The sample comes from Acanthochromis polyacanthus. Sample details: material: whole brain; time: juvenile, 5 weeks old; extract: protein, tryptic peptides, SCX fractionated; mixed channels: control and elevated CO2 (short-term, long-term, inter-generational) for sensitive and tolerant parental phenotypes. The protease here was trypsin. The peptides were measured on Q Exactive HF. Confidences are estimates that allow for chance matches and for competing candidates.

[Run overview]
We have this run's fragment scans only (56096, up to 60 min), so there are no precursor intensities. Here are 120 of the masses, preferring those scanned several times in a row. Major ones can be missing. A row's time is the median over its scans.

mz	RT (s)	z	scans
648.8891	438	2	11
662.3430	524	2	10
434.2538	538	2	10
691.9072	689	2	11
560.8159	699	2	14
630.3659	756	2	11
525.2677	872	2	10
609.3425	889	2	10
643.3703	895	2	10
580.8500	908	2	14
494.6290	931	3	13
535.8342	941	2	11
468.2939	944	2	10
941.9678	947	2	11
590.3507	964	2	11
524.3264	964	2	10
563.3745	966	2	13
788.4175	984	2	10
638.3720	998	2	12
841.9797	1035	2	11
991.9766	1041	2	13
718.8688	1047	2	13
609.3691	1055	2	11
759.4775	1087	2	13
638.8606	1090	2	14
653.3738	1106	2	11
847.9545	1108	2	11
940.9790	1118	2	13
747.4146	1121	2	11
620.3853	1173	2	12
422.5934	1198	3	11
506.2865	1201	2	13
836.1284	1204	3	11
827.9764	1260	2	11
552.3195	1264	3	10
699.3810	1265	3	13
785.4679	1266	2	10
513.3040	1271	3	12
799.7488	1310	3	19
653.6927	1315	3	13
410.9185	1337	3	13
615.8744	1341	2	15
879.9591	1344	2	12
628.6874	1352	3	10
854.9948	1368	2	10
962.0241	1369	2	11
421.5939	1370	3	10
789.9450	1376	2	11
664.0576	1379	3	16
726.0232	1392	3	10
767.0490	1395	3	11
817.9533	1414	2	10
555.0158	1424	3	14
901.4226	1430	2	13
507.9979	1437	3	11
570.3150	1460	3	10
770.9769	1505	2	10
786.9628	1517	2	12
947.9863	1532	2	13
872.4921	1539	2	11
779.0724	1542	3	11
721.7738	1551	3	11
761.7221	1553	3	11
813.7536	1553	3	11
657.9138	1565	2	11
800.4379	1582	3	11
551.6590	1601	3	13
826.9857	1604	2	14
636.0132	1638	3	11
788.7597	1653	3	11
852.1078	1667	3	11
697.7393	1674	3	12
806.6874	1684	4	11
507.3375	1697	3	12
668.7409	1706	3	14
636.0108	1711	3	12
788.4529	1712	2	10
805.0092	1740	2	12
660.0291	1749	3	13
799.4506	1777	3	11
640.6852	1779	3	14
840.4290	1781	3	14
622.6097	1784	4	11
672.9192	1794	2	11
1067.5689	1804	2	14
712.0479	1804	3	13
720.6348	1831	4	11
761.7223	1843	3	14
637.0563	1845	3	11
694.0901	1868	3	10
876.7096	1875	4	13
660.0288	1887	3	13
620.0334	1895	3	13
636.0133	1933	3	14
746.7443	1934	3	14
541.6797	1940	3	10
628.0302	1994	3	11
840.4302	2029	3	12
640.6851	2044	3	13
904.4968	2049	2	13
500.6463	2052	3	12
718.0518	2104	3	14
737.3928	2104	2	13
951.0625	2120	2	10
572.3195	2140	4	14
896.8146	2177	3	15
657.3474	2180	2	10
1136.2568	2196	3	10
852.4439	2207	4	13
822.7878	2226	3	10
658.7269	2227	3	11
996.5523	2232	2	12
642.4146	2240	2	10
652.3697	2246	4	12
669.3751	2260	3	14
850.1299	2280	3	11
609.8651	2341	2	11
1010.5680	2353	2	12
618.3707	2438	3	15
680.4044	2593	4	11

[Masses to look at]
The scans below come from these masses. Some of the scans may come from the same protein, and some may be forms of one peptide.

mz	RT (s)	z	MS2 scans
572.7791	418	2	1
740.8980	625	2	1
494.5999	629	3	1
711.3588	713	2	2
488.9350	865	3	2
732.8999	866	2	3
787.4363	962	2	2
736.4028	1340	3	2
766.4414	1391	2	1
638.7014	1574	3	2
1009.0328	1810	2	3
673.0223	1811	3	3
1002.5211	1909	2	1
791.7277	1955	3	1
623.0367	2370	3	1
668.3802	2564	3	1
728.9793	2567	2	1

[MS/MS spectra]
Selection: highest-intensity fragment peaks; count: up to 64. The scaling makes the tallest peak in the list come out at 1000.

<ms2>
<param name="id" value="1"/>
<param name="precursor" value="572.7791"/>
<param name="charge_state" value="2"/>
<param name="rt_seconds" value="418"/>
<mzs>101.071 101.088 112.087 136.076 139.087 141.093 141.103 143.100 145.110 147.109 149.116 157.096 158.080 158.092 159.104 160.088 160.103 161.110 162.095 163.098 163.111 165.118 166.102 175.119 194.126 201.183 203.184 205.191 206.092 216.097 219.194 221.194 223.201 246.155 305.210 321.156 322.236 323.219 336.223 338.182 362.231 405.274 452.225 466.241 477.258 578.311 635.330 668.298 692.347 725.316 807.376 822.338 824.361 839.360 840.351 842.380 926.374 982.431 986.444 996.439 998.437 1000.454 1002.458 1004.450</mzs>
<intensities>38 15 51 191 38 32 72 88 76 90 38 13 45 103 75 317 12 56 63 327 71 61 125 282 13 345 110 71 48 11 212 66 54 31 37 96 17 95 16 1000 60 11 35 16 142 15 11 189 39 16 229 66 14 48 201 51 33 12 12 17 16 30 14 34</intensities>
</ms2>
Proposed sequence: [iTRAQ8plex]-GDTGGDYR
Posterior probability: 99%
Runners-up: n/a
Protein: Annexin (A0A3Q1G655)
Peak annotations:
mz,ion
112.087,R-NH3 immonium
136.076,Y immonium
158.092,y1-NH3
175.119,y1
216.097,int. TGG
305.210,cleaved tag
321.156,y2-NH3
338.182,y2
362.231,b1
477.258,b2
578.311,b3
635.330,b4
668.298,y6
692.347,b5
807.376,b6

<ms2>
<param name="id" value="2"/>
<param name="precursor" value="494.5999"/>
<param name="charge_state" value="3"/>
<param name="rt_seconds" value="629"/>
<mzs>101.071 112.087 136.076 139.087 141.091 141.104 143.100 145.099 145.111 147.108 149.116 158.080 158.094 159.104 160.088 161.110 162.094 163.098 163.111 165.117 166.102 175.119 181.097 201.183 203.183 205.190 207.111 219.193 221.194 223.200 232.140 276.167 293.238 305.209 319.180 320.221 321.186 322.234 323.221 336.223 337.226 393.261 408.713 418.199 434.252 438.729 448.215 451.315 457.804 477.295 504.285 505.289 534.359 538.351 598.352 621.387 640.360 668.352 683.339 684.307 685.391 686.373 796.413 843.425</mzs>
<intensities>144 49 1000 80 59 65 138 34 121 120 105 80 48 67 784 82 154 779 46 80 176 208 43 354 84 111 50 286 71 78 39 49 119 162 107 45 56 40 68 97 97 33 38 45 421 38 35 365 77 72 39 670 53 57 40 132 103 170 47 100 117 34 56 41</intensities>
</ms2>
Proposed sequence: [iTRAQ8plex]-EAYQSM[Oxidation]K[iTRAQ8plex] via the M+1 peak
Posterior probability: 85%
Runners-up: [iTRAQ8plex]-EAYQ[Deamidated]SM[Oxidation]K[iTRAQ8plex] (10%)
The extra dalton could be deamidation or an isotope peak.
Protein: Dehydrogenase/reductase SDR family member 11 (A0A3Q1ED58)
Peak annotations (best match):
mz,ion
101.071,Q immonium
136.076,Y immonium
305.209,cleaved tag
434.252,b1
451.315,y1
477.295,a2
505.289,b2
598.352,y2
621.387,y3-CH4SO
640.360,a3
668.352,b3
685.391,y3
796.413,b4

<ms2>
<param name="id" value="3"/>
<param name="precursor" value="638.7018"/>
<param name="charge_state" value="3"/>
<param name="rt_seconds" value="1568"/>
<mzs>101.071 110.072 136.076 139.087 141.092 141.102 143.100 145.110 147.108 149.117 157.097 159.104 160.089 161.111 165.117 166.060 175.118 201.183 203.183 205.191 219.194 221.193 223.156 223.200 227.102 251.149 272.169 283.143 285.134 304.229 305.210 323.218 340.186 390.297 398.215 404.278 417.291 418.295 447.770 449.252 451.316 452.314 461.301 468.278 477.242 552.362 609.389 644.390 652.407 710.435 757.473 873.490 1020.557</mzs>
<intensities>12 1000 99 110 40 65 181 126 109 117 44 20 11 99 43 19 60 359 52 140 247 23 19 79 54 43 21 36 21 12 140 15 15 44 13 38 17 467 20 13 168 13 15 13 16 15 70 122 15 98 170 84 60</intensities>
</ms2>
Proposed sequence: [iTRAQ8plex]-IPELHFYTGTK[iTRAQ8plex]
Posterior probability: 99%
Runners-up: n/a
Protein: Dehydrogenase/reductase SDR family member 11 (A0A3Q1ED58)
Peak annotations:
mz,ion
110.072,H immonium
136.076,Y immonium
223.156,int. LH-CO
227.102,int. PE
251.149,int. LH
285.134,int. HF
305.210,cleaved tag
340.186,int. PEL
390.297,a1
398.215,int. LHF
418.295,b1
447.770,b5²⁺
451.316,y1
477.242,int. PELH
552.362,y2
609.389,y3
644.390,b3
710.435,y4
757.473,b4
873.490,y5
1020.557,y6

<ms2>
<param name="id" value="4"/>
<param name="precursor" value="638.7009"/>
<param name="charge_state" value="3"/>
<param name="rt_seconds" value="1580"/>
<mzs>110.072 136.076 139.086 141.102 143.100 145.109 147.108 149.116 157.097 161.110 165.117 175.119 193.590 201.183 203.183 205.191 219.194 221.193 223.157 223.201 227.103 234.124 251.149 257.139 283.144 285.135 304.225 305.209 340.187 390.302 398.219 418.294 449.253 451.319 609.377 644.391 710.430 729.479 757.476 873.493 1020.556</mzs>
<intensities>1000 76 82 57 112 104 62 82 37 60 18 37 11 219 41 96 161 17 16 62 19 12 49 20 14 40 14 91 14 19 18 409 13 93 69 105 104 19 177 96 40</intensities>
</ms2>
The same precursor as scan 3 and at about the same time. Shared peaks include scan 3's b1, b3, b4, y1, y3, y4, y5 and y6.
Proposed sequence: [iTRAQ8plex]-IPELHFYTGTK[iTRAQ8plex]
Posterior probability: 99%
Runners-up: n/a
Protein: Dehydrogenase/reductase SDR family member 11 (A0A3Q1ED58)
Peak annotations:
mz,ion
110.072,H immonium
136.076,Y immonium
227.103,int. PE
251.149,int. LH
257.139,int. HF-CO
285.135,int. HF
305.209,cleaved tag
340.187,int. PEL
390.302,a1
398.219,int. LHF
418.294,b1
451.319,y1
609.377,y3
644.391,b3
710.430,y4
729.479,a4
757.476,b4
873.493,y5
1020.556,y6

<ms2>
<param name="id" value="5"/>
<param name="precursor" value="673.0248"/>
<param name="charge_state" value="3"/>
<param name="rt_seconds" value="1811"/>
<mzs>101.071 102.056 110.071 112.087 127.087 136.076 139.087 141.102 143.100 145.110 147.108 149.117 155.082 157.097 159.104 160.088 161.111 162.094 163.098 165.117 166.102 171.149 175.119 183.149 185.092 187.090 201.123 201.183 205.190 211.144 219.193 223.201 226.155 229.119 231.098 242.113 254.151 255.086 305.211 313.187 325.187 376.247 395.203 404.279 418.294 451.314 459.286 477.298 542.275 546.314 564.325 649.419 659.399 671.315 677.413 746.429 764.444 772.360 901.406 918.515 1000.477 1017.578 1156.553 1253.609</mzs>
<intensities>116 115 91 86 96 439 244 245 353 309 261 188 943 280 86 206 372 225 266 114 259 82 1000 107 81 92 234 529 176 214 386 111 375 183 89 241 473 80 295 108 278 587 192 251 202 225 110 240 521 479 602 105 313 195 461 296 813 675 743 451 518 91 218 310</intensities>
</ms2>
Proposed sequence: [iTRAQ8plex]-ATSISPGVVETEFGYR
Posterior probability: 99%
Runners-up: n/a
Protein: a variant or close relative of Dehydrogenase/reductase SDR family member 11 (A0A3Q1ED58)
Peak annotations:
mz,ion
102.056,E immonium
112.087,R-NH3 immonium
127.087,int. PG-CO
136.076,Y immonium
155.082,int. PG
157.097,int. GV
175.119,y1
185.092,int. SP
201.123,int. SI
229.119,int. VE
231.098,int. ET
242.113,int. SPG
254.151,int. PGV
305.211,cleaved tag
376.247,b1
395.203,y3
459.286,b2-H2O
477.298,b2
542.275,y4
546.314,b3-H2O
564.325,b3
649.419,a4
659.399,b4-H2O
671.315,y5
677.413,b4
746.429,b5-H2O
764.444,b5
772.360,y6
901.406,y7
918.515,b7
1000.477,y8
1017.578,b8
1156.553,y10
1253.609,y11

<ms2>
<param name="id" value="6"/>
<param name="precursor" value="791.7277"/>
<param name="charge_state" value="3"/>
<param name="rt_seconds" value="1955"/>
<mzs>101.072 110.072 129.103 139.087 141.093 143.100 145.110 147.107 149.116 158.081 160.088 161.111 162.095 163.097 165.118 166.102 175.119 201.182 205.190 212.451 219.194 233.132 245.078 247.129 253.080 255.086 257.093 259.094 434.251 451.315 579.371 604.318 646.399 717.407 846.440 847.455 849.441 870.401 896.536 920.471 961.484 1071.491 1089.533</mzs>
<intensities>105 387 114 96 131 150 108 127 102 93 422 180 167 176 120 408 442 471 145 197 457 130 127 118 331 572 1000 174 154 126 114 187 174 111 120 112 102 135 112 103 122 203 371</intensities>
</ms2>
Proposed sequence: not identified

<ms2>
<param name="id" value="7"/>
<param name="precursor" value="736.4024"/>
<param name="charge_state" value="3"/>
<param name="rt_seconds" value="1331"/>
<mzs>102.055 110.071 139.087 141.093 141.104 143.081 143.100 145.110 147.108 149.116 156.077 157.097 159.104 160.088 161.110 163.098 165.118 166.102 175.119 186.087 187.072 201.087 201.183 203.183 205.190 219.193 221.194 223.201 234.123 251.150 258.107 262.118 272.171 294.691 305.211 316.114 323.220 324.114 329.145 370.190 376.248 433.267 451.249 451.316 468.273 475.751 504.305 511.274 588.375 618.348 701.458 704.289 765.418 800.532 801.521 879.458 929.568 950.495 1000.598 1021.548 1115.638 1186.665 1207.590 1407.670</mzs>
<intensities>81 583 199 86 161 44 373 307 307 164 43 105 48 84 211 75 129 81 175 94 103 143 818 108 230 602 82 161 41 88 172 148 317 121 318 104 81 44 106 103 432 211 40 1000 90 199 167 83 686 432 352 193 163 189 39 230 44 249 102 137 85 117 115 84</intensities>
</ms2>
Proposed sequence: [iTRAQ8plex]-AGANFNAAADAEVLHK[iTRAQ8plex]
Posterior probability: 99%
Runners-up: n/a
Protein: Annexin (A0A3Q1G655)
Peak annotations:
mz,ion
102.055,E immonium
110.071,H immonium
143.081,int. AA
186.087,int. AN
187.072,int. AD
201.087,int. AE
234.123,int. NF-CO
251.150,int. LH
258.107,int. AAD
262.118,int. NF
294.691,y2²⁺
305.211,cleaved tag
316.114,int. DAE
329.145,int. AAAD
376.248,b1
433.267,b2
451.316,y1
504.305,b3
588.375,y2
618.348,b4
701.458,y3
765.418,b5
800.532,y4
879.458,b6
929.568,y5
950.495,b7
1000.598,y6
1115.638,y7
1186.665,y8
1207.590,b10
1407.670,b12

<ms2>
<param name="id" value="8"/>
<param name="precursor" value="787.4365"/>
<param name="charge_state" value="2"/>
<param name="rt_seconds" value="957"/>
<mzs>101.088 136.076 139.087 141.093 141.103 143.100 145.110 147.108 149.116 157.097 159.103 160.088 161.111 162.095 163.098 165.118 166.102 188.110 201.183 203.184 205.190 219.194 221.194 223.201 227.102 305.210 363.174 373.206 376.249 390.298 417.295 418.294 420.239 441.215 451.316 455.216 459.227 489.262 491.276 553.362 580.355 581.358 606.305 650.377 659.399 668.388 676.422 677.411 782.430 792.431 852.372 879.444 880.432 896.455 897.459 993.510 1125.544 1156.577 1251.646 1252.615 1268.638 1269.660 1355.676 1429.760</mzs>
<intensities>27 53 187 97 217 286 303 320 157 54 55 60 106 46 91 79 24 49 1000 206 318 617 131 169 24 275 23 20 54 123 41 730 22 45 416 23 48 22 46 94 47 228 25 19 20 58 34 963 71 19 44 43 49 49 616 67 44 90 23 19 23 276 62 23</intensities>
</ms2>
Proposed sequence: [iTRAQ8plex]-LYSNDPEK[iTRAQ8plex]
Posterior probability: 99%
Runners-up: n/a
Protein: Dehydrogenase/reductase SDR family member 11 (A0A3Q1ED58)
Peak annotations:
mz,ion
136.076,Y immonium
305.210,cleaved tag
390.298,a1
418.294,b1
451.316,y1
553.362,a2
580.355,y2
581.358,b2
650.377,b3-H2O
659.399,y3-H2O
668.388,b3
677.411,y3
782.430,b4
792.431,y4
879.444,b5-H2O
880.432,b5-NH3
897.459,b5
993.510,y6
1156.577,y7

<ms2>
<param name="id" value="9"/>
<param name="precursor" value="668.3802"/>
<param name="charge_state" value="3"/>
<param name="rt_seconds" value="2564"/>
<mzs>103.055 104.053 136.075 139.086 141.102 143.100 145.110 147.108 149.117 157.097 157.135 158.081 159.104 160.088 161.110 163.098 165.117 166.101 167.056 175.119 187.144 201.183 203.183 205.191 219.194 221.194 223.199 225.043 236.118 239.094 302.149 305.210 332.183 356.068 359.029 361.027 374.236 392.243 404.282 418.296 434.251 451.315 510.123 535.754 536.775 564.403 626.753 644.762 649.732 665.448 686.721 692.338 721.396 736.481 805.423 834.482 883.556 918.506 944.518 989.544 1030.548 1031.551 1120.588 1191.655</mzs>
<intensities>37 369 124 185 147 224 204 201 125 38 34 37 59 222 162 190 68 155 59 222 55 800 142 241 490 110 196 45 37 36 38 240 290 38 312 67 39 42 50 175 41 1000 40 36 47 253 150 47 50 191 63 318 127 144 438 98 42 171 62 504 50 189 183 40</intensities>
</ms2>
Proposed sequence: [iTRAQ8plex]-EEEILAMFATIK[iTRAQ8plex]
Posterior probability: 99%
Runners-up: n/a
Protein: Dehydrogenase/reductase SDR family member 11 (A0A3Q1ED58)
Peak annotations:
mz,ion
104.053,M immonium
305.210,cleaved tag
434.251,b1
451.315,y1
564.403,y2
665.448,y3
692.338,b3
736.481,y4
805.423,b4
883.556,y5
918.506,b5
989.544,b6
1120.588,b7

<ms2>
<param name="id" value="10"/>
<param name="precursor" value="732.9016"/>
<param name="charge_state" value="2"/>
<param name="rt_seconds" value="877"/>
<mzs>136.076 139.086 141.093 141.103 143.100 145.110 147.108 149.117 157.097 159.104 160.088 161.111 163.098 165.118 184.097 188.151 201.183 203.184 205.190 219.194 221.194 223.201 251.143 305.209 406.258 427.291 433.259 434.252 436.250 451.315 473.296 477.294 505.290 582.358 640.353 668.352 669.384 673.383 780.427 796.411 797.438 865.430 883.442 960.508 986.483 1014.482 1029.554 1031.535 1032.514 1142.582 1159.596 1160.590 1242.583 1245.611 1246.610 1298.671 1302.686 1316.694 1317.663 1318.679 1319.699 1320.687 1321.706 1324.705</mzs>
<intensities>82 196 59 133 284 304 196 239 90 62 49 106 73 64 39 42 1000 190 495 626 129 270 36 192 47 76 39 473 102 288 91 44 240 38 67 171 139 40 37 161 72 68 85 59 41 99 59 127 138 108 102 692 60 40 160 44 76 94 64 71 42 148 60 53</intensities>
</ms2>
Proposed sequence: [iTRAQ8plex]-EAYQSMK[iTRAQ8plex]
Posterior probability: 99%
Runners-up: n/a
Protein: Dehydrogenase/reductase SDR family member 11 (A0A3Q1ED58)
Peak annotations:
mz,ion
136.076,Y immonium
305.209,cleaved tag
406.258,a1
434.252,b1
451.315,y1
477.294,a2
505.290,b2
582.358,y2
640.353,a3
668.352,b3
669.384,y3
796.411,b4
797.438,y4
865.430,b5-H2O
883.442,b5
960.508,y5
986.483,a6
1014.482,b6
1031.535,y6

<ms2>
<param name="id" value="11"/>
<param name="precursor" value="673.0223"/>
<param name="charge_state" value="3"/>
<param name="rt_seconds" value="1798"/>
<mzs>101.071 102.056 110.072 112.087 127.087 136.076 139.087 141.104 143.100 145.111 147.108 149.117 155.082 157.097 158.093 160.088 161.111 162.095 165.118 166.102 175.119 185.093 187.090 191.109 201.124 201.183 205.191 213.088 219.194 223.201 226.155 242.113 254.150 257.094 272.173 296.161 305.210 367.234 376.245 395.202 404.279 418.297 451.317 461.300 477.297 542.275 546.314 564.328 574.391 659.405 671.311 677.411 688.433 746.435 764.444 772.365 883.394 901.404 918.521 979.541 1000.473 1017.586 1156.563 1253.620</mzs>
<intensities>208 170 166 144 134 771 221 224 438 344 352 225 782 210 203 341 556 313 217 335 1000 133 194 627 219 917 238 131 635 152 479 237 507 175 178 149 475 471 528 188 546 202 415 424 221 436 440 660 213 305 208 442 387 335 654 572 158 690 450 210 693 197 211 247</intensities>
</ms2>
Same precursor as scan 5 and at about the same time. The peaks in common include that scan's y3, y4, y5, y6, y7, y8, y10 and y11.
Proposed sequence: [iTRAQ8plex]-ATSISPGVVETEFGYR
Posterior probability: 99%
Runners-up: n/a
Protein: a variant or close relative of Dehydrogenase/reductase SDR family member 11 (A0A3Q1ED58)
Peak annotations:
mz,ion
102.056,E immonium
112.087,R-NH3 immonium
127.087,int. PG-CO
136.076,Y immonium
155.082,int. PG
157.097,int. GV
158.093,y1-NH3
175.119,y1
185.093,int. SP
201.124,int. SI
242.113,int. SPG
254.150,int. PGV
305.210,cleaved tag
376.245,b1
395.202,y3
477.297,b2
542.275,y4
546.314,b3-H2O
564.328,b3
659.405,b4-H2O
671.311,y5
677.411,b4
746.435,b5-H2O
764.444,b5
772.365,y6
883.394,y7-H2O
901.404,y7
918.521,b7
1000.473,y8
1017.586,b8
1156.563,y10
1253.620,y11

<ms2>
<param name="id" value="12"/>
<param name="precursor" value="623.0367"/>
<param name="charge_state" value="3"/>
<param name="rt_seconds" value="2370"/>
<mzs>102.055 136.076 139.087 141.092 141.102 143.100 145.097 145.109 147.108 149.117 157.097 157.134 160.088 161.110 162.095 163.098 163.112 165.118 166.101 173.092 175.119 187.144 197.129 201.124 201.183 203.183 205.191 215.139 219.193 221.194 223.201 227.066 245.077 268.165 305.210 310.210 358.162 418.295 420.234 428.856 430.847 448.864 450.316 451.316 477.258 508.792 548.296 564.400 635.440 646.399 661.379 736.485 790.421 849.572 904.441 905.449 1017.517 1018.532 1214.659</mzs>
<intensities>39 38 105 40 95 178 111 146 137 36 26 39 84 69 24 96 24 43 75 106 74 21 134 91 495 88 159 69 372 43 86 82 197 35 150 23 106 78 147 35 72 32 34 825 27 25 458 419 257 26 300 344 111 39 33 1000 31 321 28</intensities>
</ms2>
Proposed sequence: [iTRAQ8plex]-DGAIEDIITALK[iTRAQ8plex]
Posterior probability: 99%
Runners-up: n/a
Protein: Formin-like 2b (A0A3Q1GWA5)
Peak annotations:
mz,ion
102.055,E immonium
145.097,int. TA-CO
173.092,int. TA
187.144,int. IT-CO
197.129,int. IT-H2O
215.139,int. IT
227.066,int. ED-H2O
245.077,int. ED
305.210,cleaved tag
358.162,int. IED
420.234,b1
451.316,y1
477.258,b2
548.296,b3
564.400,y2
635.440,y3
661.379,b4
736.485,y4
790.421,b5
849.572,y5
905.449,b6
1018.532,b7
1214.659,b9-H2O

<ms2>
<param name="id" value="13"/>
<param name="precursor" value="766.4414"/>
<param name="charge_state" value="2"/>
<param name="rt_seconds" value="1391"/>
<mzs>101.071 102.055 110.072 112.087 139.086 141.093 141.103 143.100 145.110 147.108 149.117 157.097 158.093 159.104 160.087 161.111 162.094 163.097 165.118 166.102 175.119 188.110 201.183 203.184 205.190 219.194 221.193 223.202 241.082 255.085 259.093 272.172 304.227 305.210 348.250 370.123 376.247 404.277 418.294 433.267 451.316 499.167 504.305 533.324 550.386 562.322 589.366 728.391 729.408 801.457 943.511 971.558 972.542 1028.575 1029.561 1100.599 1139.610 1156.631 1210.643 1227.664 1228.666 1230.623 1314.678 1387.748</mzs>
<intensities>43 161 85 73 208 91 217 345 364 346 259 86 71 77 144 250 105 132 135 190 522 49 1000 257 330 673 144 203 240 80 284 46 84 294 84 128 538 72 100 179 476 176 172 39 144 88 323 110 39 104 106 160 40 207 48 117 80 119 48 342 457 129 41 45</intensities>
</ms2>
Proposed sequence: [iTRAQ8plex]-AQGPAVDLTLSR
Posterior probability: 99%
Runners-up: n/a
Protein: Formin-like 2b (A0A3Q1GWA5)
Peak annotations:
mz,ion
101.071,Q immonium
112.087,R-NH3 immonium
158.093,y1-NH3
175.119,y1
305.210,cleaved tag
348.250,a1
376.247,b1
504.305,b2
533.324,a3
589.366,y5
729.408,b5
943.511,b7
971.558,y9
1028.575,y10
1139.610,y11-NH3
1156.631,y11

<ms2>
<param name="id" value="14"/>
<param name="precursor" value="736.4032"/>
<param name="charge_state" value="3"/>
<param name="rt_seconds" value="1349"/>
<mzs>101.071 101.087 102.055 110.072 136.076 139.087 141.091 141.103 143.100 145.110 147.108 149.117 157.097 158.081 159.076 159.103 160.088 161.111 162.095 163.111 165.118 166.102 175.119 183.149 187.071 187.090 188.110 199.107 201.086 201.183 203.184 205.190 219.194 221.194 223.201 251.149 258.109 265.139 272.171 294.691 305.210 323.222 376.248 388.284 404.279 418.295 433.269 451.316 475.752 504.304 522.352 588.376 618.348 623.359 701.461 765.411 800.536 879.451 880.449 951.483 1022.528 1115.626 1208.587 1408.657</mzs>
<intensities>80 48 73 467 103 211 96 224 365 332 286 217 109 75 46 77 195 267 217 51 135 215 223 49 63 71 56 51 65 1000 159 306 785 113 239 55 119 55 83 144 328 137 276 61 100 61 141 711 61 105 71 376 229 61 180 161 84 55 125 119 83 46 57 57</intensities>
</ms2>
The same precursor as scan 7 and at about the same time. The peaks in common include scan 7's b5, b6, y1, y2, y2²⁺, y3, y4 and y7.
Proposed sequence: [iTRAQ8plex]-AGANFNAAADAEVLHK[iTRAQ8plex]
Posterior probability: 99%
Runners-up: n/a
Protein: Annexin (A0A3Q1G655)
Peak annotations:
mz,ion
102.055,E immonium
110.072,H immonium
258.109,int. AAD
294.691,y2²⁺
305.210,cleaved tag
376.248,b1
433.269,b2
451.316,y1
504.304,b3
588.376,y2
618.348,b4
701.461,y3
765.411,b5
800.536,y4
879.451,b6
1115.626,y7

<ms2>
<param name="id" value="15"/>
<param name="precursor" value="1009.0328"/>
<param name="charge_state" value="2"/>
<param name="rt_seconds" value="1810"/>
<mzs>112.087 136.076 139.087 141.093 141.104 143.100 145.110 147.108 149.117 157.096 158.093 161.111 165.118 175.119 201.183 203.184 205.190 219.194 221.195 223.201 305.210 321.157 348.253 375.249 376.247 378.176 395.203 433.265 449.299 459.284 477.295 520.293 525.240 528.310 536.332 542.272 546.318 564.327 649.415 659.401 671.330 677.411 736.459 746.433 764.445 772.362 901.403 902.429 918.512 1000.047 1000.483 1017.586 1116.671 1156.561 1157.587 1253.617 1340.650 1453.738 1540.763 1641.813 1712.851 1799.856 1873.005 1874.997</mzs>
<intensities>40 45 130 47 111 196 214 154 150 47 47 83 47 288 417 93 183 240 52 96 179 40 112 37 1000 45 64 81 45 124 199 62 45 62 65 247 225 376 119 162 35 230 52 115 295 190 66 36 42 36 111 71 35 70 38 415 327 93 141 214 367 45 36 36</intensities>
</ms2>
Same neutral mass as scan 5, in a different charge state and at about the same time. The peaks in common include that scan's y1, y3, y4, y6, y7, y8, y10 and y11.
Proposed sequence: [iTRAQ8plex]-ATSISPGVVETEFGYR
Posterior probability: 99%
Runners-up: n/a
Protein: a variant or close relative of Dehydrogenase/reductase SDR family member 11 (A0A3Q1ED58)
Peak annotations:
mz,ion
112.087,R-NH3 immonium
136.076,Y immonium
157.096,int. GV
158.093,y1-NH3
175.119,y1
305.210,cleaved tag
321.157,y2-NH3
348.253,a1
376.247,b1
378.176,y3-NH3
395.203,y3
449.299,a2
459.284,b2-H2O
477.295,b2
525.240,y4-NH3
536.332,a3
542.272,y4
546.318,b3-H2O
564.327,b3
649.415,a4
659.401,b4-H2O
677.411,b4
746.433,b5-H2O
764.445,b5
772.362,y6
901.403,y7
918.512,b7
1000.483,y8
1017.586,b8
1156.561,y10
1253.617,y11
1340.650,y12
1453.738,y13
1540.763,y14
1641.813,y15

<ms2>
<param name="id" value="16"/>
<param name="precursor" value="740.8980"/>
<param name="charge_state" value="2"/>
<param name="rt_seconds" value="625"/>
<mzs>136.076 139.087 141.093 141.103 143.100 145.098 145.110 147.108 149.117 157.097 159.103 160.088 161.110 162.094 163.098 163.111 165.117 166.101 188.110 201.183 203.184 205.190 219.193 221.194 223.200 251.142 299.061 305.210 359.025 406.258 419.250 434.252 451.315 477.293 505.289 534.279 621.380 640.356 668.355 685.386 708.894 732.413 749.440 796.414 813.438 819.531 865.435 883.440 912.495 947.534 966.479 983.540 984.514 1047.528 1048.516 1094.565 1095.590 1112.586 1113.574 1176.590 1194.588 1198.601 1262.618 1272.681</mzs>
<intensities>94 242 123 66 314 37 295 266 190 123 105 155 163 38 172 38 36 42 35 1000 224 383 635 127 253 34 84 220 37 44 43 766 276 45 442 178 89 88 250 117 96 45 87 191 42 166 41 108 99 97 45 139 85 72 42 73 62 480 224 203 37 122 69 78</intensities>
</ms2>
Relative to scan 10, the neutral mass is about 15.99 Da heavier. Recurring here: that scan's b1, b2, b3, b4, b5 and y1. Moved by the same mass: scan 10's y3 to 685.386, y4 to 813.438, y6 to 1047.528.
Proposed sequence: [iTRAQ8plex]-EAYQSM[Oxidation]K[iTRAQ8plex]
Posterior probability: 99%
Runners-up: n/a
Protein: Dehydrogenase/reductase SDR family member 11 (A0A3Q1ED58)
Peak annotations:
mz,ion
136.076,Y immonium
305.210,cleaved tag
406.258,a1
434.252,b1
451.315,y1
477.293,a2
505.289,b2
621.380,y3-CH4SO
640.356,a3
668.355,b3
685.386,y3
708.894,p-CH4SO²⁺
749.440,y4-CH4SO
796.414,b4
813.438,y4
865.435,b5-H2O
883.440,b5
966.479,b6-CH4SO
983.540,y6-CH4SO
1047.528,y6

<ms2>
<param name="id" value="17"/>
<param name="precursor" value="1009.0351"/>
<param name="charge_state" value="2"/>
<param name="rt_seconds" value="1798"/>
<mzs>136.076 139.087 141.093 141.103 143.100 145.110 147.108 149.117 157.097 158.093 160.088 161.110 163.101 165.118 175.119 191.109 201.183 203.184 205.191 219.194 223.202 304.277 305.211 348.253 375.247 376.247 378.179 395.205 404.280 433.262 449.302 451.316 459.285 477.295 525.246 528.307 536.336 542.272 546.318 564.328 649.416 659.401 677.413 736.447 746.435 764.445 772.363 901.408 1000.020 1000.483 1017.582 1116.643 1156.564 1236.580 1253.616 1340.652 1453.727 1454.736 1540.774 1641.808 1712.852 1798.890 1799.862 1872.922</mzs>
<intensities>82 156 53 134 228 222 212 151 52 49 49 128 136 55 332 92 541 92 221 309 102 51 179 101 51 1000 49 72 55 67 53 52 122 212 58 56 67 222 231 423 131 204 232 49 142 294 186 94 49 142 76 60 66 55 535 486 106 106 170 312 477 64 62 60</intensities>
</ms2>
Same neutral mass as scan 5, in a different charge state and at about the same time. Recurring here: that scan's y1, y3, y4, y6, y7, y8, y10 and y11.
Proposed sequence: [iTRAQ8plex]-ATSISPGVVETEFGYR
Posterior probability: 90%
Runners-up: n/a
Protein: a variant or close relative of Dehydrogenase/reductase SDR family member 11 (A0A3Q1ED58)
Peak annotations:
mz,ion
136.076,Y immonium
157.097,int. GV
158.093,y1-NH3
175.119,y1
305.211,cleaved tag
348.253,a1
376.247,b1
378.179,y3-NH3
395.205,y3
449.302,a2
459.285,b2-H2O
477.295,b2
525.246,y4-NH3
536.336,a3
542.272,y4
546.318,b3-H2O
564.328,b3
649.416,a4
659.401,b4-H2O
677.413,b4
736.447,a5
746.435,b5-H2O
764.445,b5
772.363,y6
901.408,y7
1000.020,p-H2O²⁺
1000.483,y8
1017.582,b8
1116.643,b9
1156.564,y10
1236.580,y11-NH3
1253.616,y11
1340.652,y12
1453.727,y13
1454.736,y13 M+1
1540.774,y14
1641.808,y15

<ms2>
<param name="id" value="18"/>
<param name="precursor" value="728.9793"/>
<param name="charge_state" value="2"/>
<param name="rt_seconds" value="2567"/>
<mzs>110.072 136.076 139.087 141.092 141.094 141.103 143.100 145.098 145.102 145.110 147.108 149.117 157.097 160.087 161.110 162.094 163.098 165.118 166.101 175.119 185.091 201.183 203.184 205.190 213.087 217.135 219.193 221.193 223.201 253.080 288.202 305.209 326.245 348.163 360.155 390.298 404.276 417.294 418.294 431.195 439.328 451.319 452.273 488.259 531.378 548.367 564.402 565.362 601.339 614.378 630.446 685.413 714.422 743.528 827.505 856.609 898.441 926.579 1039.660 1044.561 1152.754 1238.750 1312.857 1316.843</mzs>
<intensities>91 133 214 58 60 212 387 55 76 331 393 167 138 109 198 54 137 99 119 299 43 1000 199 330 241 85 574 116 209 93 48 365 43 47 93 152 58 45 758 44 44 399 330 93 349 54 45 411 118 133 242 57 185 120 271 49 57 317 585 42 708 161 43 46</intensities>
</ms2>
Proposed sequence: [iTRAQ8plex]-LLVILLQANR
Posterior probability: 99%
Runners-up: n/a
Protein: Annexin (A0A3Q1G655)
Peak annotations:
mz,ion
175.119,y1
305.209,cleaved tag
326.245,int. LVI
390.298,a1
418.294,b1
439.328,int. LVIL
488.259,y4
531.378,b2
601.339,y5
630.446,b3
714.422,y6
743.528,b4
827.505,y7
856.609,b5
926.579,y8
1039.660,y9

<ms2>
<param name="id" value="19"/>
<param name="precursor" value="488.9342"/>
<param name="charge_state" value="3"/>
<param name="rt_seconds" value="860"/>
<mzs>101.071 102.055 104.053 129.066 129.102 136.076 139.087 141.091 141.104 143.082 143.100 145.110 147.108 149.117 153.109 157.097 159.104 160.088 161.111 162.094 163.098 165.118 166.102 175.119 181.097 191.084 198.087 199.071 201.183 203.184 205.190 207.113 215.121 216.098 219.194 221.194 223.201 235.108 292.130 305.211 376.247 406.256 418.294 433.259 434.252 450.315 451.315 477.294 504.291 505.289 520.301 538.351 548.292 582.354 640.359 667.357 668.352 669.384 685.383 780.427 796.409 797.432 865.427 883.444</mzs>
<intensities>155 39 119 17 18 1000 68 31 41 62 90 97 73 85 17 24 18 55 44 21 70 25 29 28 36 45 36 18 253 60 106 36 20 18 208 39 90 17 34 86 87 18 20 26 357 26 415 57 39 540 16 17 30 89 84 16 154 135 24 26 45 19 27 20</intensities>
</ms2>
The same neutral mass as scan 10, at another charge and at about the same time. The peaks in common include that scan's b1, b2, b3, b4, b5, y1, y2 and y3.
Proposed sequence: [iTRAQ8plex]-EAYQSMK[iTRAQ8plex]
Posterior probability: 99%
Runners-up: n/a
Protein: Dehydrogenase/reductase SDR family member 11 (A0A3Q1ED58)
Peak annotations:
mz,ion
101.071,Q immonium
102.055,E immonium
104.053,M immonium
136.076,Y immonium
198.087,int. QS-H2O
207.113,int. AY-CO
216.098,int. QS
235.108,int. AY
305.211,cleaved tag
406.256,a1
434.252,b1
451.315,y1
477.294,a2
505.289,b2
582.354,y2
640.359,a3
668.352,b3
669.384,y3
796.409,b4
865.427,b5-H2O
883.444,b5

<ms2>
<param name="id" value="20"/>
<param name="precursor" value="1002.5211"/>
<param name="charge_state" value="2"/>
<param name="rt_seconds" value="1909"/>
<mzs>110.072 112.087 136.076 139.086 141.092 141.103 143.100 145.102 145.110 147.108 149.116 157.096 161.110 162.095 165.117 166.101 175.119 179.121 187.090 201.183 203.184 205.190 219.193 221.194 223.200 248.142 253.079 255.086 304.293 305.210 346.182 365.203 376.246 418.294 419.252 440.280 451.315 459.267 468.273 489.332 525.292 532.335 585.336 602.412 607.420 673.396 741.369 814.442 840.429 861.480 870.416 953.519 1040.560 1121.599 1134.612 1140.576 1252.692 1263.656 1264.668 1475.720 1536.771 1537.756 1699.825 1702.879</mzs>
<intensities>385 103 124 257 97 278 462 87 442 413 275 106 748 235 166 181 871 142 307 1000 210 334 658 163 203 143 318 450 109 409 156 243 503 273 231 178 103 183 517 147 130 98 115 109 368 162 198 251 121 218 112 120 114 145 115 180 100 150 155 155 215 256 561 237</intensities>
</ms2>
Proposed sequence: [iTRAQ8plex]-YGTDEQSFVTILGNR
Posterior probability: 99%
Runners-up: n/a
Protein: Annexin (A0A3Q1G655)
Peak annotations:
mz,ion
112.087,R-NH3 immonium
136.076,Y immonium
175.119,y1
305.210,cleaved tag
346.182,y3
440.280,a1
459.267,y4
468.273,b1
525.292,b2
673.396,y6
741.369,b4
870.416,b5
1134.612,y10
1263.656,y11
1264.668,y11 M+1
1536.771,y14

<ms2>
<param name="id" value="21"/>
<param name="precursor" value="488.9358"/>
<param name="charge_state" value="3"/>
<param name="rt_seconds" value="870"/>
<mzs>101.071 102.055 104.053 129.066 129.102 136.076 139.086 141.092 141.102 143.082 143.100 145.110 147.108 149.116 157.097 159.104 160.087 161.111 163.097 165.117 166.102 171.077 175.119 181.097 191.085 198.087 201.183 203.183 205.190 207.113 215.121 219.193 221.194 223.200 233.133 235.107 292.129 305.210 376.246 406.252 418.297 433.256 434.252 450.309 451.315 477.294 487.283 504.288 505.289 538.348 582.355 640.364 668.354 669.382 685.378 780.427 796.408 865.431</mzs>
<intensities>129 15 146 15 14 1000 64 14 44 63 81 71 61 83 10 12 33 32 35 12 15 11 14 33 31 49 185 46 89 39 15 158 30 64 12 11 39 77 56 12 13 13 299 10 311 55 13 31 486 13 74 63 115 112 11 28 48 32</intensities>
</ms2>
The same neutral mass as scan 10, at another charge and at about the same time. The peaks in common include that scan's b1, b2, b3, b4, y1, y2 and y3.
Proposed sequence: [iTRAQ8plex]-EAYQSMK[iTRAQ8plex]
Posterior probability: 99%
Runners-up: n/a
Protein: Dehydrogenase/reductase SDR family member 11 (A0A3Q1ED58)
Peak annotations:
mz,ion
101.071,Q immonium
102.055,E immonium
104.053,M immonium
136.076,Y immonium
207.113,int. AY-CO
235.107,int. AY
292.129,int. YQ
305.210,cleaved tag
434.252,b1
451.315,y1
477.294,a2
487.283,b2-H2O
505.289,b2
582.355,y2
668.354,b3
669.382,y3
796.408,b4
865.431,b5-H2O

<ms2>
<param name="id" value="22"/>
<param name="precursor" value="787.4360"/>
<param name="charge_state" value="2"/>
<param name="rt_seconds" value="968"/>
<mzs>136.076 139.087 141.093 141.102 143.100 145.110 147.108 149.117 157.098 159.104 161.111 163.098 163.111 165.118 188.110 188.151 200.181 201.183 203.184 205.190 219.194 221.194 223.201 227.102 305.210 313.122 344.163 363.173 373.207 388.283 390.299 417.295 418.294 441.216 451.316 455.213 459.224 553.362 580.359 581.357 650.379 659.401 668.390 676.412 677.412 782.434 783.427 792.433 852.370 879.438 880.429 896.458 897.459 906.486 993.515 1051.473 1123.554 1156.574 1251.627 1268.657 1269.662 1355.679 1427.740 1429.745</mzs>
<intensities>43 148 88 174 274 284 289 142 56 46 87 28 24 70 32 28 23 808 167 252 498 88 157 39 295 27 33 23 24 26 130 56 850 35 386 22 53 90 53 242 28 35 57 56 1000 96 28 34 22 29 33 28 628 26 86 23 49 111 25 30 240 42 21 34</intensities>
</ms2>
Same precursor as scan 8 and at about the same time. Recurring here: scan 8's b4, b5, y1, y2, y3, y4, y6 and y7.
Proposed sequence: [iTRAQ8plex]-LYSNDPEK[iTRAQ8plex]
Posterior probability: 99%
Runners-up: n/a
Protein: Dehydrogenase/reductase SDR family member 11 (A0A3Q1ED58)
Peak annotations:
mz,ion
136.076,Y immonium
227.102,int. PE
305.210,cleaved tag
390.299,a1
418.294,b1
451.316,y1
553.362,a2
580.359,y2
581.357,b2
650.379,b3-H2O
659.401,y3-H2O
668.390,b3
677.412,y3
782.434,b4
792.433,y4
879.438,b5-H2O
880.429,b5-NH3
897.459,b5
906.486,y5
993.515,y6
1123.554,b7
1156.574,y7

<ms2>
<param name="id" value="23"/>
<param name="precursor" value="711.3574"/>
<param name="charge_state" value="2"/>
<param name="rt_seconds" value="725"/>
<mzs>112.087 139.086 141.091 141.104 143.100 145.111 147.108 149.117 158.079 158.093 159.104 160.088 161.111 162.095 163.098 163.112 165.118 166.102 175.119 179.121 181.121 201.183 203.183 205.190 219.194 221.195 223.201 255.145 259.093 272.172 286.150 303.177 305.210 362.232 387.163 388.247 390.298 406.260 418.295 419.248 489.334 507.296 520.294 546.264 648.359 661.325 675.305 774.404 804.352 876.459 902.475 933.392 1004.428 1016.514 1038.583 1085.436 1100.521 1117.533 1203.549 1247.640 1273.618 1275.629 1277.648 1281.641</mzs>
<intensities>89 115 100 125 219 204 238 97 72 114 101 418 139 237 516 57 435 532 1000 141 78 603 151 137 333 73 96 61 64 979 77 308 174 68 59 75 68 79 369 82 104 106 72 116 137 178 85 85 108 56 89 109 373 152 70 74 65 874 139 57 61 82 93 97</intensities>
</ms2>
Proposed sequence: [iTRAQ8plex]-LAEEENEQR
Posterior probability: 90%
Runners-up: n/a
Protein: Formin-like 2b (A0A3Q1GWA5)
Peak annotations:
mz,ion
112.087,R-NH3 immonium
158.093,y1-NH3
175.119,y1
286.150,y2-NH3
303.177,y2
305.210,cleaved tag
390.298,a1
418.295,b1
489.334,b2
546.264,y4
675.305,y5
804.352,y6
876.459,b5
933.392,y7
1004.428,y8

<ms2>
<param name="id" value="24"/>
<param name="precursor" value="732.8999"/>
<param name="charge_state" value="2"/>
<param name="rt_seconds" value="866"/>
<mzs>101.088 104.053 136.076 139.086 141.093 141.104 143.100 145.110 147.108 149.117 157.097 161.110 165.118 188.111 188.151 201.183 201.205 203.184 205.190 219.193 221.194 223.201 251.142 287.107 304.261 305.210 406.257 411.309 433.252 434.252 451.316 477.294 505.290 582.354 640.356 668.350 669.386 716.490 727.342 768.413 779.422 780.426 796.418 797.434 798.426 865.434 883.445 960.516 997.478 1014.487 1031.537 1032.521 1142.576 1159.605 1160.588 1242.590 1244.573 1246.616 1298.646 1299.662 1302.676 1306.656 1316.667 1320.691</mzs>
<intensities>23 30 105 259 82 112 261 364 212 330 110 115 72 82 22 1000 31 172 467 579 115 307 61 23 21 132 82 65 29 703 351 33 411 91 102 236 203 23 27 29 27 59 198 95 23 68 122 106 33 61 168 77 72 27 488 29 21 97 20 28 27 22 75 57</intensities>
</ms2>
Same neutral mass as scan 21, in a different charge state and at about the same time. Shared peaks include scan 21's b1, b2, b3, b4, y1, y2 and y3.
Proposed sequence: [iTRAQ8plex]-EAYQSMK[iTRAQ8plex]
Posterior probability: 99%
Runners-up: n/a
Protein: Dehydrogenase/reductase SDR family member 11 (A0A3Q1ED58)
Peak annotations:
mz,ion
104.053,M immonium
136.076,Y immonium
305.210,cleaved tag
406.257,a1
434.252,b1
451.316,y1
477.294,a2
505.290,b2
582.354,y2
640.356,a3
668.350,b3
669.386,y3
768.413,a4
779.422,y4-H2O
780.426,y4-NH3
796.418,b4
797.434,y4
865.434,b5-H2O
883.445,b5
960.516,y5
1014.487,b6
1031.537,y6

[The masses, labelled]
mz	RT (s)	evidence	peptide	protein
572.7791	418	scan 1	[iTRAQ8plex]-GDTGGDYR	Annexin (A0A3Q1G655)
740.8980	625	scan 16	[iTRAQ8plex]-EAYQSM[Oxidation]K[iTRAQ8plex]	Dehydrogenase/reductase SDR family member 11 (A0A3Q1ED58)
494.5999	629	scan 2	[iTRAQ8plex]-EAYQSM[Oxidation]K[iTRAQ8plex] via the M+1 peak	Dehydrogenase/reductase SDR family member 11 (A0A3Q1ED58)
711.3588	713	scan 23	[iTRAQ8plex]-LAEEENEQR	Formin-like 2b (A0A3Q1GWA5)
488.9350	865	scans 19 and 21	[iTRAQ8plex]-EAYQSMK[iTRAQ8plex]	Dehydrogenase/reductase SDR family member 11 (A0A3Q1ED58)
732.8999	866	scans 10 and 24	[iTRAQ8plex]-EAYQSMK[iTRAQ8plex]	Dehydrogenase/reductase SDR family member 11 (A0A3Q1ED58)
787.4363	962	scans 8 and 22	[iTRAQ8plex]-LYSNDPEK[iTRAQ8plex]	Dehydrogenase/reductase SDR family member 11 (A0A3Q1ED58)
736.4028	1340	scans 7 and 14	[iTRAQ8plex]-AGANFNAAADAEVLHK[iTRAQ8plex]	Annexin (A0A3Q1G655)
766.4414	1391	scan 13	[iTRAQ8plex]-AQGPAVDLTLSR	Formin-like 2b (A0A3Q1GWA5)
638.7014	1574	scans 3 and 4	[iTRAQ8plex]-IPELHFYTGTK[iTRAQ8plex]	Dehydrogenase/reductase SDR family member 11 (A0A3Q1ED58)
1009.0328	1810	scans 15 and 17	[iTRAQ8plex]-ATSISPGVVETEFGYR	a variant or close relative of Dehydrogenase/reductase SDR family member 11 (A0A3Q1ED58)
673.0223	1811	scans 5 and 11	[iTRAQ8plex]-ATSISPGVVETEFGYR	a variant or close relative of Dehydrogenase/reductase SDR family member 11 (A0A3Q1ED58)
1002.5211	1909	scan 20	[iTRAQ8plex]-YGTDEQSFVTILGNR	Annexin (A0A3Q1G655)
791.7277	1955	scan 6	no label	-
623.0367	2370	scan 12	[iTRAQ8plex]-DGAIEDIITALK[iTRAQ8plex]	Formin-like 2b (A0A3Q1GWA5)
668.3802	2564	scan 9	[iTRAQ8plex]-EEEILAMFATIK[iTRAQ8plex]	Dehydrogenase/reductase SDR family member 11 (A0A3Q1ED58)
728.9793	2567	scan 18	[iTRAQ8plex]-LLVILLQANR	Annexin (A0A3Q1G655)

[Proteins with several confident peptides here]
- Scans 1, 7, 14, 18 and 20: 4 peptides of Annexin (A0A3Q1G655). These scans cover residues 11-26, 152-161, 185-199 and 301-308 of its 320 residues.
- Scans 2, 3, 4, 5, 8, 9, 10, 11, 15, 16, 17, 19, 21, 22 and 24: 5 peptides of Dehydrogenase/reductase SDR family member 11 (A0A3Q1ED58) or of its close relatives.
- Scans 12, 13 and 23: 3 peptides of Formin-like 2b (A0A3Q1GWA5). These scans cover residues 44-55, 357-365 and 421-432 of its 458 residues.